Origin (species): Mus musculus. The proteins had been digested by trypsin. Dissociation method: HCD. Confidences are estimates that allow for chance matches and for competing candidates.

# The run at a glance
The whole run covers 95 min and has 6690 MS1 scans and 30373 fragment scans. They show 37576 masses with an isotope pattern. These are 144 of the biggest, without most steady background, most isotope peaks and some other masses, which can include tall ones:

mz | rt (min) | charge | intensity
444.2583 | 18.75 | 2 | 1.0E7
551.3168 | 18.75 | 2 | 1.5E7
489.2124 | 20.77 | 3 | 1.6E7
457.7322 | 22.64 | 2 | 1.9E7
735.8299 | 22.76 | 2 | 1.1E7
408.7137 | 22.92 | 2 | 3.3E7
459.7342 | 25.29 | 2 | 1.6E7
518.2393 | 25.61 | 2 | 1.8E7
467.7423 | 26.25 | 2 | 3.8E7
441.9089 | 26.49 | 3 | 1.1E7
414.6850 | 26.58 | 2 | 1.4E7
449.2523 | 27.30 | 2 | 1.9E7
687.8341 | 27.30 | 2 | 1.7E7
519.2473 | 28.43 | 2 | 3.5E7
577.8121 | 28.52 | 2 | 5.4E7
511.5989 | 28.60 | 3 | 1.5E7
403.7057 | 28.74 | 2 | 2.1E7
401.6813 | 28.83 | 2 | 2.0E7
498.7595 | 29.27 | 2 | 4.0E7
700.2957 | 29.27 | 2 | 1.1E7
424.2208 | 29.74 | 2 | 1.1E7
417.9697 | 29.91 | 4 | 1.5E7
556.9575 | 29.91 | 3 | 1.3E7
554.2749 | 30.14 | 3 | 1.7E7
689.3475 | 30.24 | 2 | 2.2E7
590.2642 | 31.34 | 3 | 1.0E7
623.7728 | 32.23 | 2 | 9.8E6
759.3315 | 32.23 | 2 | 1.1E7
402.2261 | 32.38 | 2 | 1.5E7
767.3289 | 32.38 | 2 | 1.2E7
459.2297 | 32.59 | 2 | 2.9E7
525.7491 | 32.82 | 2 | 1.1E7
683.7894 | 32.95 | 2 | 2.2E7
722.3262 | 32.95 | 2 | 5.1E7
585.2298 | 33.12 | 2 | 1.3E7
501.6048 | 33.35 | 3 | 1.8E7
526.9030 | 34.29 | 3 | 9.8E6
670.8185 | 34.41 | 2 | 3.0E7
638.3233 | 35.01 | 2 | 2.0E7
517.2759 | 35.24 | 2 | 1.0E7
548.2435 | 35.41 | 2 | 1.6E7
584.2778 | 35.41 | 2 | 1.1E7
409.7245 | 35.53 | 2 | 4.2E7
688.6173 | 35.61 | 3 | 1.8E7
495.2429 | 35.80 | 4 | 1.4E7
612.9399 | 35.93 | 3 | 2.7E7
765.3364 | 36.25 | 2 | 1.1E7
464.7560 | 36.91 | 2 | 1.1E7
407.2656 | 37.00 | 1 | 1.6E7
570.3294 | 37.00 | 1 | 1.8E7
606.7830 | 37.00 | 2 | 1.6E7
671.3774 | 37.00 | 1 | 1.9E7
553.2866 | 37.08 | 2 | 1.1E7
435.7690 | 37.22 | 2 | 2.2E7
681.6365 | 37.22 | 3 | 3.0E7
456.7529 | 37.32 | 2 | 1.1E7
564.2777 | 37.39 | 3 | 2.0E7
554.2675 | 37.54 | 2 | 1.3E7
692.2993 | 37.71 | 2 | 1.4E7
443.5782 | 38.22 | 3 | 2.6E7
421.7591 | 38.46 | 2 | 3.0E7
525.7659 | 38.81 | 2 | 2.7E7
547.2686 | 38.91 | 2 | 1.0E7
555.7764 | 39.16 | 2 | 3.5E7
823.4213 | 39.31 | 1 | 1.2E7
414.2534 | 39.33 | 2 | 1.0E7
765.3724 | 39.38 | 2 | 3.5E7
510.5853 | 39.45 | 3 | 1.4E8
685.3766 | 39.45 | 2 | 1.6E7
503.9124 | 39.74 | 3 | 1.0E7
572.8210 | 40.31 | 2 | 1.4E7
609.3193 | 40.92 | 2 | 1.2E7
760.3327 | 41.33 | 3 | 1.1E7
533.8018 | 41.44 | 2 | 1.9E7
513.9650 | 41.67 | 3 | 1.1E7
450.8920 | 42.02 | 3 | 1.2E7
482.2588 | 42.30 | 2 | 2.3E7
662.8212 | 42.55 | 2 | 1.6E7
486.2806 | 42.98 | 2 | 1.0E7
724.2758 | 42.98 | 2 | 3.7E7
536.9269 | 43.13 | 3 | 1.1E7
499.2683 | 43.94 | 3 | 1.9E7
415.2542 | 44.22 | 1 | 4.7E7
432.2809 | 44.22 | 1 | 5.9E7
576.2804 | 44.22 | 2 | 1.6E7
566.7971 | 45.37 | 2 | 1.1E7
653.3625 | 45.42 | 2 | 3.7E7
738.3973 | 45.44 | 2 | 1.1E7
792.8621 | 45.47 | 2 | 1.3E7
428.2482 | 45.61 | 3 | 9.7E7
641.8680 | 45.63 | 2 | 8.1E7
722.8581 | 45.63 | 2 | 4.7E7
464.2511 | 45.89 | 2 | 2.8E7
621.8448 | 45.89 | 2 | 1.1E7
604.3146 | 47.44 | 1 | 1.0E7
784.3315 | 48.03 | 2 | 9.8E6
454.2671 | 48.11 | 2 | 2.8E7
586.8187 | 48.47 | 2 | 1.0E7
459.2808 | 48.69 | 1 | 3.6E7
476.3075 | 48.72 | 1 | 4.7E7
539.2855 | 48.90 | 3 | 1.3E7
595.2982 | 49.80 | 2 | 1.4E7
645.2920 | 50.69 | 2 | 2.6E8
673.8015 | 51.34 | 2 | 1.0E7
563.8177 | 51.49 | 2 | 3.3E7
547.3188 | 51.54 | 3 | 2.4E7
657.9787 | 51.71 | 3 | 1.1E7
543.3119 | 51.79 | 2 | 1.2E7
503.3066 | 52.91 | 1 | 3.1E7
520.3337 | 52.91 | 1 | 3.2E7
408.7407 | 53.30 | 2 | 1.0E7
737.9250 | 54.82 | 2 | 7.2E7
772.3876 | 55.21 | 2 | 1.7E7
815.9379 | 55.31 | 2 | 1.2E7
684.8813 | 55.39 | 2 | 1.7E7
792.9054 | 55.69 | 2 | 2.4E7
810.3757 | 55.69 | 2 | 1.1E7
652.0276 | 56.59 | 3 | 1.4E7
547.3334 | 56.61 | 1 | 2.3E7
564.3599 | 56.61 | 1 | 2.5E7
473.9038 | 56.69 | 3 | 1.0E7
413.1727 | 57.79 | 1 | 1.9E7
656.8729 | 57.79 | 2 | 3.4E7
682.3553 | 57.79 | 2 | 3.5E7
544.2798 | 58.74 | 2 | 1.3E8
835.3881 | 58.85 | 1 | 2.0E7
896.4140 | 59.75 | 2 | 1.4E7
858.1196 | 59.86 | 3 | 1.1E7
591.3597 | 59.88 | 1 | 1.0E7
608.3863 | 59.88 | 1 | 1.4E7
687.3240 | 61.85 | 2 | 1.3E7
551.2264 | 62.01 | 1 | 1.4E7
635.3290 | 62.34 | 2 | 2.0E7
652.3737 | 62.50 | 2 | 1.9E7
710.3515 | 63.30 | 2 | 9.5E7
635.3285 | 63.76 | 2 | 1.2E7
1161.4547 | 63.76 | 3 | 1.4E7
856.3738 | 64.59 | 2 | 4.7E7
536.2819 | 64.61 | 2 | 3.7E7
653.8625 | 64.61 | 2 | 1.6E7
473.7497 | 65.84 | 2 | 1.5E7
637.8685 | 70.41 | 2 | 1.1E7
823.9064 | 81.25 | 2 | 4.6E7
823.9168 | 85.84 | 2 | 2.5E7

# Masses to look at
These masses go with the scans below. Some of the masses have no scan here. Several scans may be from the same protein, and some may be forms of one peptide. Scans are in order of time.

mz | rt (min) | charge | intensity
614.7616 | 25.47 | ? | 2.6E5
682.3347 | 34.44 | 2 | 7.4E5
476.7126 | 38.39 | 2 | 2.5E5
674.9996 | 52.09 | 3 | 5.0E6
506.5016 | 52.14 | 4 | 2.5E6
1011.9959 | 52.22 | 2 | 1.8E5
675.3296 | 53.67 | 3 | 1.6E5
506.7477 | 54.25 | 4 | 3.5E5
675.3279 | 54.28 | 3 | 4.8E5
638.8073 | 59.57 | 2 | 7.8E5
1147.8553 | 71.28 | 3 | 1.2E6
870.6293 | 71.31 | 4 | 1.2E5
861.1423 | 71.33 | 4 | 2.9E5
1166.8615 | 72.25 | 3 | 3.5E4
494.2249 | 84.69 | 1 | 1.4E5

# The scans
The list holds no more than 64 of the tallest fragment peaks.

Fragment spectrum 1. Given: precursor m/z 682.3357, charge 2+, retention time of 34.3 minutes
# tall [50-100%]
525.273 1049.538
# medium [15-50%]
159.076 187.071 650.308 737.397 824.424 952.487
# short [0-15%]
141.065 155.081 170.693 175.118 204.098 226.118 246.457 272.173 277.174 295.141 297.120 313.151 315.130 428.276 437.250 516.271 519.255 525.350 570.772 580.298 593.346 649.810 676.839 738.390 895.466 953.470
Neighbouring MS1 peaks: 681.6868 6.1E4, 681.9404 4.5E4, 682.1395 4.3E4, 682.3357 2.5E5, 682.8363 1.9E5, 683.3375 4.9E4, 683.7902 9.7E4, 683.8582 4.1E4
Suggested sequence: DAQPGASGSGVYVR, probability 99%
Protein: Serine protease 23 (Prss23, Q9D6X6)
Ion assignments: 155.081: int. PG, 159.076: a2, 175.118: y1, 187.071: b2, 226.118: int. QP, 297.120: b3-H2O, 313.151: int. PGAS, 315.130: b3, 437.250: y3, 516.271: y11-H2O²⁺, 525.273: y11²⁺, 580.298: y12-H2O²⁺, 593.346: y5, 737.397: y7, 824.424: y8, 895.466: y9, 952.487: y10, 1049.538: y11

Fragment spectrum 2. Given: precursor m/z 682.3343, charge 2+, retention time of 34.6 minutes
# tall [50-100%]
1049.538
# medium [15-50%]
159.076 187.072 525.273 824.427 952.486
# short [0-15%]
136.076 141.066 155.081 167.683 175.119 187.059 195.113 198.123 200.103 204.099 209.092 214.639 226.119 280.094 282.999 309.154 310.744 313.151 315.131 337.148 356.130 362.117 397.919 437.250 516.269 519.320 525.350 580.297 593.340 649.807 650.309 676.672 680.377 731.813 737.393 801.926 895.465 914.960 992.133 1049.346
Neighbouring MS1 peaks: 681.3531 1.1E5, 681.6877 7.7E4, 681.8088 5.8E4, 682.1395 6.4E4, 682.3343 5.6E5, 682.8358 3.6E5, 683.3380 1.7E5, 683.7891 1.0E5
The same precursor as scan 1 and at about the same time. The peaks in common include scan 1's y3, y5, y7, y8, y9, y10, y11 and y11²⁺.
Suggested sequence: DAQPGASGSGVYVR, probability 99%
Protein: Serine protease 23 (Prss23, Q9D6X6)
Ion assignments: 136.076: imm. Y, 155.081: int. PG, 159.076: a2, 175.119: y1, 187.072: b2, 198.123: int. QP-CO, 200.103: int. AQ, 226.119: int. QP, 313.151: int. PGAS, 315.131: b3, 437.250: y3, 516.269: y11-H2O²⁺, 525.273: y11²⁺, 580.297: y12-H2O²⁺, 593.340: y5, 680.377: y6, 737.393: y7, 824.427: y8, 895.465: y9, 952.486: y10, 1049.538: y11

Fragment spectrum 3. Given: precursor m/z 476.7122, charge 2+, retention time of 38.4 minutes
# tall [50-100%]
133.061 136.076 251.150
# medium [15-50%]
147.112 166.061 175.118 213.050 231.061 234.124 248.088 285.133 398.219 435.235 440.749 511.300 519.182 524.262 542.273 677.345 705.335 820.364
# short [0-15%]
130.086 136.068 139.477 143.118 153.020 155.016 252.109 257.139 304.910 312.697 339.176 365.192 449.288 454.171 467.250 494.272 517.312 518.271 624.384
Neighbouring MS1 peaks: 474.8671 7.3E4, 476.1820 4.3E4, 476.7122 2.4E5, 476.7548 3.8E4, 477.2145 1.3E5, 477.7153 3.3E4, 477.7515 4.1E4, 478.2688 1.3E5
Suggested sequence: IHFSGYDN, probability 98%
Protein: Serine protease 23 (Prss23, Q9D6X6)
Ion assignments: 133.061: y1, 136.076: imm. Y, 231.061: y2-NH3, 234.124: b4-H2O²⁺, 248.088: y2, 251.150: b2, 257.139: int. HF-CO, 285.133: int. HF, 398.219: b3, 524.262: b5-H2O, 542.273: b5, 677.345: a6, 705.335: b6, 820.364: b7

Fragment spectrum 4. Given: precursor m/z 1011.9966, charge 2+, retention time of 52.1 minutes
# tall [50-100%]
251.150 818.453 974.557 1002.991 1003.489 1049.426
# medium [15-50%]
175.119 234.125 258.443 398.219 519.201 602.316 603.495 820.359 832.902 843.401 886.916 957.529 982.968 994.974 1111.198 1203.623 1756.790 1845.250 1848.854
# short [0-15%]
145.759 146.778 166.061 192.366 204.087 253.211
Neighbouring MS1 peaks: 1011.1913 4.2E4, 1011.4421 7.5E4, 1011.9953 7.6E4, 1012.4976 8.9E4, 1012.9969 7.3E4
Against scan 3, the neutral mass is about 1070.57 Da heavier. The peaks in common include that scan's b2, b3 and b7. Shifted by that mass: that scan's y1 to 1203.623 (y10 here).
Suggested sequence: IHFSGYDNDRPGNLVYR, probability 90%
Protein: Serine protease 23 (Prss23, Q9D6X6)
Ion assignments: 175.119: y1, 251.150: b2, 398.219: b3, 602.316: y10²⁺, 818.453: y7, 820.359: b7, 843.401: b15²⁺, 886.916: y15²⁺, 957.529: y8-NH3, 974.557: y8, 1002.991: precursor-H2O²⁺, 1003.489: precursor-NH3²⁺, 1049.426: b9, 1203.623: y10, 1848.854: b16

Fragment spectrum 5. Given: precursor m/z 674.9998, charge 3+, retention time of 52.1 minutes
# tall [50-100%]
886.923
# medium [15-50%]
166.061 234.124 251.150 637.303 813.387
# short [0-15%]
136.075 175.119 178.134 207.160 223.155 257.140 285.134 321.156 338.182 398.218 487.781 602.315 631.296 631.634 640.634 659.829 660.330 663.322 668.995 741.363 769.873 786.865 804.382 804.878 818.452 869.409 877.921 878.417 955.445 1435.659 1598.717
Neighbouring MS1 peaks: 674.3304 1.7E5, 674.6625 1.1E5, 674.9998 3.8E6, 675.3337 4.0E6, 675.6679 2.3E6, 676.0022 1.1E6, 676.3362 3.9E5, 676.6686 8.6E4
Same neutral mass as scan 4, at another charge and at about the same time. The peaks in common include scan 4's b2, b3, y1, y7, y10²⁺ and y15²⁺.
Suggested sequence: IHFSGYDNDRPGNLVYR, probability 99%
Protein: Serine protease 23 (Prss23, Q9D6X6)
Ion assignments: 136.075: imm. Y, 175.119: y1, 223.155: a2, 234.124: b4-H2O²⁺, 251.150: b2, 257.140: int. HF-CO, 285.134: int. HF, 321.156: y2-NH3, 338.182: y2, 398.218: b3, 487.781: y8²⁺, 602.315: y10²⁺, 637.303: y16³⁺, 659.829: y11²⁺, 660.330: y11²⁺ isotope, 668.995: precursor-H2O³⁺, 741.363: y12²⁺, 769.873: y13²⁺, 804.382: y14-H2O²⁺, 804.878: y14-NH3²⁺, 813.387: y14²⁺, 818.452: y7, 877.921: y15-H2O²⁺, 878.417: y15-H2O²⁺ isotope, 886.923: y15²⁺, 955.445: y16²⁺

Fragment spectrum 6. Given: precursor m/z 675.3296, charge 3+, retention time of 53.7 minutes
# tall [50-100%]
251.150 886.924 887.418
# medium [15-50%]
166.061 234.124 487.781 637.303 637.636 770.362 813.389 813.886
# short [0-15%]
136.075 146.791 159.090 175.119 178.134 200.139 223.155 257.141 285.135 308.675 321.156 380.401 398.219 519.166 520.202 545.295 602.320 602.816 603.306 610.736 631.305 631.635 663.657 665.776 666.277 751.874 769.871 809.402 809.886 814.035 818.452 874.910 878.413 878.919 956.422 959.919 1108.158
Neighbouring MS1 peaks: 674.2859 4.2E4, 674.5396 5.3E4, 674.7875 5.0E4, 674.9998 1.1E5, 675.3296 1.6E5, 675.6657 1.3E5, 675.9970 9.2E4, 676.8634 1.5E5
Compared with scan 4, this peptide measures about 0.99 Da heavier. Shared peaks include that scan's b2, b3, y1 and y7. Moved by the same mass, divided by the ion's charge: that scan's y10²⁺ to 602.816, y15²⁺ to 887.418.
Suggested sequence: IHFSGYDN(+0.98)DRPGNLVYR, probability 80%; alternatively IHFSGYDNDRPGNLVYR at M+1, probability 15%
Either deamidation, or the instrument picked a heavier isotope.
Protein: Serine protease 23 (Prss23, Q9D6X6)
Ion assignments for the first candidate: 136.075: imm. Y, 175.119: y1, 223.155: a2, 234.124: b4-H2O²⁺, 251.150: b2, 257.141: int. HF-CO, 285.135: int. HF, 321.156: y2-NH3, 398.219: b3, 487.781: y8²⁺, 545.295: y9²⁺, 602.816: y10²⁺, 637.636: y16³⁺, 770.362: y13²⁺, 813.886: y14²⁺, 818.452: y7, 878.413: y15-H2O²⁺, 878.919: y15-H2O²⁺ isotope, 887.418: y15²⁺

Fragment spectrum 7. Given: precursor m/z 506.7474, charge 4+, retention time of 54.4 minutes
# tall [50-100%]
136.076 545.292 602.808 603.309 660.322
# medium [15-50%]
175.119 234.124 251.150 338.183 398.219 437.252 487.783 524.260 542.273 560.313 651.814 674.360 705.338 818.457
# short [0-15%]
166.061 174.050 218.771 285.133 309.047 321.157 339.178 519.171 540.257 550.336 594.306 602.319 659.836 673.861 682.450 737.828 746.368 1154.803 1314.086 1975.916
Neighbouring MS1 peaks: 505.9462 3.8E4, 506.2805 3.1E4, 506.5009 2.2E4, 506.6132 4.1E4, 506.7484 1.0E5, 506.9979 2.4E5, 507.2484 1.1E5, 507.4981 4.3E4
Compared with scan 4, the neutral mass is about 0.98 Da heavier. Shared peaks include that scan's b2, b3, y1 and y7. Moved by the same mass, divided by the ion's charge: scan 4's y10²⁺ to 602.808.
Suggested sequence: IHFSGYDN(+0.98)DRPGNLVYR, probability 99%
Protein: Serine protease 23 (Prss23, Q9D6X6)
Ion assignments: 136.076: imm. Y, 175.119: y1, 234.124: b4-H2O²⁺, 251.150: b2, 285.133: int. HF, 321.157: y2-NH3, 338.183: y2, 398.219: b3, 437.252: y3, 487.783: y8²⁺, 524.260: b5-H2O, 542.273: b5, 545.292: y9²⁺, 550.336: y4, 602.808: y10²⁺, 603.309: y10²⁺ isotope, 651.814: y11-NH3²⁺, 660.322: y11²⁺, 705.338: b6, 737.828: b13²⁺, 818.457: y7

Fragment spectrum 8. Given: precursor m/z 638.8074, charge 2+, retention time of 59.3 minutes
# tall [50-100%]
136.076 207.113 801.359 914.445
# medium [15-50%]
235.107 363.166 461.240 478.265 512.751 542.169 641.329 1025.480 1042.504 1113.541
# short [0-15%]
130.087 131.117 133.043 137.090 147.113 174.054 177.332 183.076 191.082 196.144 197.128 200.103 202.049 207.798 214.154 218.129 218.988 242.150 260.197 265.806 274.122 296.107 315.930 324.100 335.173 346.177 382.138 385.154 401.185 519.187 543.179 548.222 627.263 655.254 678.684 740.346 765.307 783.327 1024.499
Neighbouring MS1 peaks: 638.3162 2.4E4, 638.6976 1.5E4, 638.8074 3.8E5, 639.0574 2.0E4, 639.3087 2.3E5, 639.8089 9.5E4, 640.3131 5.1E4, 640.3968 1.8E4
Suggested sequence: YAQIC(+57.02)YW(+31.99)IK, probability 90%
Protein: Serine protease 23 (Prss23, Q9D6X6)
Ion assignments: 130.087: y1-NH3, 133.043: imm. C(cam), 136.076: imm. Y, 147.113: y1, 200.103: int. AQ, 207.113: a2, 214.154: int. QI-CO, 235.107: b2, 242.150: int. QI, 260.197: y2, 274.122: int. IC(+57.02), 296.107: int. C(+57.02)Y-CO, 324.100: int. C(+57.02)Y, 335.173: a3, 363.166: b3, 382.138: int. YW(+31.99), 401.185: y5²⁺, 461.240: y3-NH3, 478.265: y3, 542.169: int. C(+57.02)YW(+31.99), 641.329: y4, 655.254: int. IC(+57.02)YW(+31.99), 801.359: y5, 914.445: y6, 1025.480: y7-NH3, 1042.504: y7, 1113.541: y8

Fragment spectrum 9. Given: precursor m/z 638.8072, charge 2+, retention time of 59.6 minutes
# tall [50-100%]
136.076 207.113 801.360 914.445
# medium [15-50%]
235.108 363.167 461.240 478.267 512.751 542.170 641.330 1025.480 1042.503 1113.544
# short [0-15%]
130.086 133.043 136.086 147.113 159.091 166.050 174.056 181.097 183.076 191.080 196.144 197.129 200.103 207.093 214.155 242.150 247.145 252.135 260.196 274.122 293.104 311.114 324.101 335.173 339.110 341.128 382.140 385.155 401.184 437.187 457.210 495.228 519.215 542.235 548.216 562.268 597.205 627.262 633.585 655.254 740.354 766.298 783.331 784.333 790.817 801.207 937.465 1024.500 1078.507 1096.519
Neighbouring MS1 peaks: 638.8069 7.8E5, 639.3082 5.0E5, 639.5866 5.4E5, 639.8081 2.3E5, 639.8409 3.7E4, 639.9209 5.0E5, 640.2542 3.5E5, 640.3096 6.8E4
Same precursor as scan 8 and at about the same time. Recurring here: that scan's y2, y3, y4, y5, y5²⁺, y6, y7 and y8.
Suggested sequence: YAQIC(+57.02)YW(+31.99)IK, probability 90%
Protein: Serine protease 23 (Prss23, Q9D6X6)
Ion assignments: 130.086: y1-NH3, 133.043: imm. C(cam), 136.076: imm. Y, 147.113: y1, 159.091: imm. W, 200.103: int. AQ, 207.113: a2, 214.155: int. QI-CO, 235.108: b2, 242.150: int. QI, 260.196: y2, 274.122: int. IC(+57.02), 324.101: int. C(+57.02)Y, 335.173: a3, 363.167: b3, 382.140: int. YW(+31.99), 401.184: y5²⁺, 437.187: int. IC(+57.02)Y, 461.240: y3-NH3, 478.267: y3, 495.228: int. YW(+31.99)I, 542.170: int. C(+57.02)YW(+31.99), 641.330: y4, 655.254: int. IC(+57.02)YW(+31.99), 784.333: y5-NH3, 801.360: y5, 914.445: y6, 1025.480: y7-NH3, 1042.503: y7, 1096.519: y8-NH3, 1113.544: y8

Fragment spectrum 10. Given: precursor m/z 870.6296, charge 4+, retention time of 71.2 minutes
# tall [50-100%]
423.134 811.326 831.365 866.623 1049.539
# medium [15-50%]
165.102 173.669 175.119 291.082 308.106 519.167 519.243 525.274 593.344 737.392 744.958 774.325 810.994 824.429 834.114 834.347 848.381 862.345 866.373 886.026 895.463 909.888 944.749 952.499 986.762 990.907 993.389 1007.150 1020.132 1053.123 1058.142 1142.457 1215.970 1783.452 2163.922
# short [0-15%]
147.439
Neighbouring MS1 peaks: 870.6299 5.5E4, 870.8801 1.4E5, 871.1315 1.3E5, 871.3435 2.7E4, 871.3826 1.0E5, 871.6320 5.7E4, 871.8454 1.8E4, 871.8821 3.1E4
Suggested sequence: FC(+57.02)DVKDETYDLLYQQC(+57.02)DAQPGASGSGVYVR plus a potassium ion in place of a proton (+37.956 Da), site not determined, probability 40%
Protein: Serine protease 23 (Prss23, Q9D6X6), if the peptide is right
Ion assignments: 175.119: y1, 308.106: b2, 423.134: b3, 525.274: y11²⁺, 593.344: y5, 737.392: y7, 824.429: y8, 866.373: precursor-NH3⁴⁺, 866.623: precursor-NH3⁴⁺ isotope, 895.463: y9, 952.499: y10, 986.762: y26³⁺, 990.907: y18²⁺, 1049.539: y11, 1058.142: y28³⁺, 1215.970: b19²⁺

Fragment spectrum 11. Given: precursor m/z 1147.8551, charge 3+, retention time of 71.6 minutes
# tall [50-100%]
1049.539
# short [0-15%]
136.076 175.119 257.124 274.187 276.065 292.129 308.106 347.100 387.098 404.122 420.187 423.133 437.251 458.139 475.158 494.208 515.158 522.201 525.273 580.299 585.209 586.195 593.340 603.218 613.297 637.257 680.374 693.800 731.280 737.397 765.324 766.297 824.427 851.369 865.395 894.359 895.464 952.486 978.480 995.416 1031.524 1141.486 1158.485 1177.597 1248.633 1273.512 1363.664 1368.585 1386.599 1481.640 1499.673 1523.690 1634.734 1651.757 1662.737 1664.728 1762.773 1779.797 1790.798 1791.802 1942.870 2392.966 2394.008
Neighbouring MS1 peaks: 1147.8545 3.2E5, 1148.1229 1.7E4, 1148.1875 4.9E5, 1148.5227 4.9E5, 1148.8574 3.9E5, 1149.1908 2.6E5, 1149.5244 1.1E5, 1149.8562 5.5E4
Against scan 1, this peptide measures about 2077.89 Da heavier. The peaks in common include that scan's y3, y5, y7, y8, y9, y10, y11 and y11²⁺.
Suggested sequence: FC(+57.02)DVKDETYDLLYQQC(+57.02)DAQPGASGSGVYVR, probability 99%
Protein: Serine protease 23 (Prss23, Q9D6X6)
Ion assignments: 136.076: imm. Y, 175.119: y1, 257.124: int. QQ, 274.187: y2, 276.065: int. C(+57.02)D, 292.129: int. YQ, 308.106: b2, 347.100: int. C(+57.02)DA, 404.122: int. QC(+57.02)D, 420.187: int. YQQ, 423.133: b3, 437.251: y3, 475.158: int. QC(+57.02)DA, 494.208: a4, 522.201: b4, 525.273: y11²⁺, 580.299: y12-H2O²⁺, 593.340: y5, 637.257: b10²⁺, 680.374: y6, 693.800: b11²⁺, 737.397: y7, 765.324: b6, 824.427: y8, 894.359: b7, 895.464: y9, 952.486: y10, 995.416: b8, 1031.524: y11-H2O, 1049.539: y11, 1158.485: b9, 1177.597: y12, 1248.633: y13, 1273.512: b10, 1363.664: y14, 1368.585: b11-H2O, 1386.599: b11, 1499.673: b12, 1523.690: y15, 1634.734: y16-NH3, 1651.757: y16, 1662.737: b13, 1762.773: y17-NH3, 1779.797: y17, 1790.798: b14, 1791.802: b14 isotope, 1942.870: y18

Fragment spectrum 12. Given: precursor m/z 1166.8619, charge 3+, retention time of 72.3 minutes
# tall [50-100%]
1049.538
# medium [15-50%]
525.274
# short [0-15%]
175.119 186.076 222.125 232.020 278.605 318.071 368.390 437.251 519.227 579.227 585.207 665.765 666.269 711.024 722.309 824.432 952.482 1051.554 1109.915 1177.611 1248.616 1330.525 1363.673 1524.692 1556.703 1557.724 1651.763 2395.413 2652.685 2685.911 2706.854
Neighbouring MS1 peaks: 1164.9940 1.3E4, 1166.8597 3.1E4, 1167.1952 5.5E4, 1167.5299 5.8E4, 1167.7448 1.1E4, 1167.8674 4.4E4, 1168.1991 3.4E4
Suggested sequence: (+57.02)-FC(+57.02)DVKDETYDLLYQQC(+57.02)DAQPGASGSGVYVR, probability 30%
Protein: Serine protease 23 (Prss23, Q9D6X6), if the peptide is right
Ion assignments: 175.119: y1, 437.251: y3, 525.274: y11²⁺, 579.227: b4, 665.765: b10²⁺, 666.269: b10²⁺ isotope, 722.309: b11²⁺, 824.432: y8, 952.482: y10, 1049.538: y11, 1177.611: y12, 1248.616: y13, 1330.525: b10, 1363.673: y14, 1556.703: b12, 1651.763: y16

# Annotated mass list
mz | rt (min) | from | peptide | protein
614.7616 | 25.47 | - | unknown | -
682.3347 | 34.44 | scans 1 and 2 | DAQPGASGSGVYVR | Prss23
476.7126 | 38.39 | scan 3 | IHFSGYDN | Prss23
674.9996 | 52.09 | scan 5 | IHFSGYDNDRPGNLVYR | Prss23
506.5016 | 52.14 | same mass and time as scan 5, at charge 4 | IHFSGYDNDRPGNLVYR | Prss23
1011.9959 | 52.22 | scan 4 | IHFSGYDNDRPGNLVYR | Prss23
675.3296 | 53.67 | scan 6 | IHFSGYDN(+0.98)DRPGNLVYR (uncertain) | Prss23
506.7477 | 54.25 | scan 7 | IHFSGYDN(+0.98)DRPGNLVYR | Prss23
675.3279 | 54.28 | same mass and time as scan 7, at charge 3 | IHFSGYDN(+0.98)DRPGNLVYR | Prss23
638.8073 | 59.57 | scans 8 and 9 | YAQIC(+57.02)YW(+31.99)IK | Prss23
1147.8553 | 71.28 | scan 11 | FC(+57.02)DVKDETYDLLYQQC(+57.02)DAQPGASGSGVYVR | Prss23
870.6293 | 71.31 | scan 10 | FC(+57.02)DVKDETYDLLYQQC(+57.02)DAQPGASGSGVYVR and a potassium ion in place of a proton (+37.956 Da), position not fixed by the fragments (only a guess) | Prss23, if the peptide is right
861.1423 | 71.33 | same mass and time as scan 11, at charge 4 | FC(+57.02)DVKDETYDLLYQQC(+57.02)DAQPGASGSGVYVR | Prss23
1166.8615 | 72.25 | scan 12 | (+57.02)-FC(+57.02)DVKDETYDLLYQQC(+57.02)DAQPGASGSGVYVR (only a guess) | Prss23, if the peptide is right
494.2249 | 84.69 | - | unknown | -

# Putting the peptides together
- Scans 1, 2, 3, 4, 5, 6, 7, 8, 9 and 11: 5 peptides of Serine protease 23 (Prss23, Q9D6X6). These scans cover residues 276-322 and 365-373 of its 382 residues. Scans 10 and 12 may belong here too.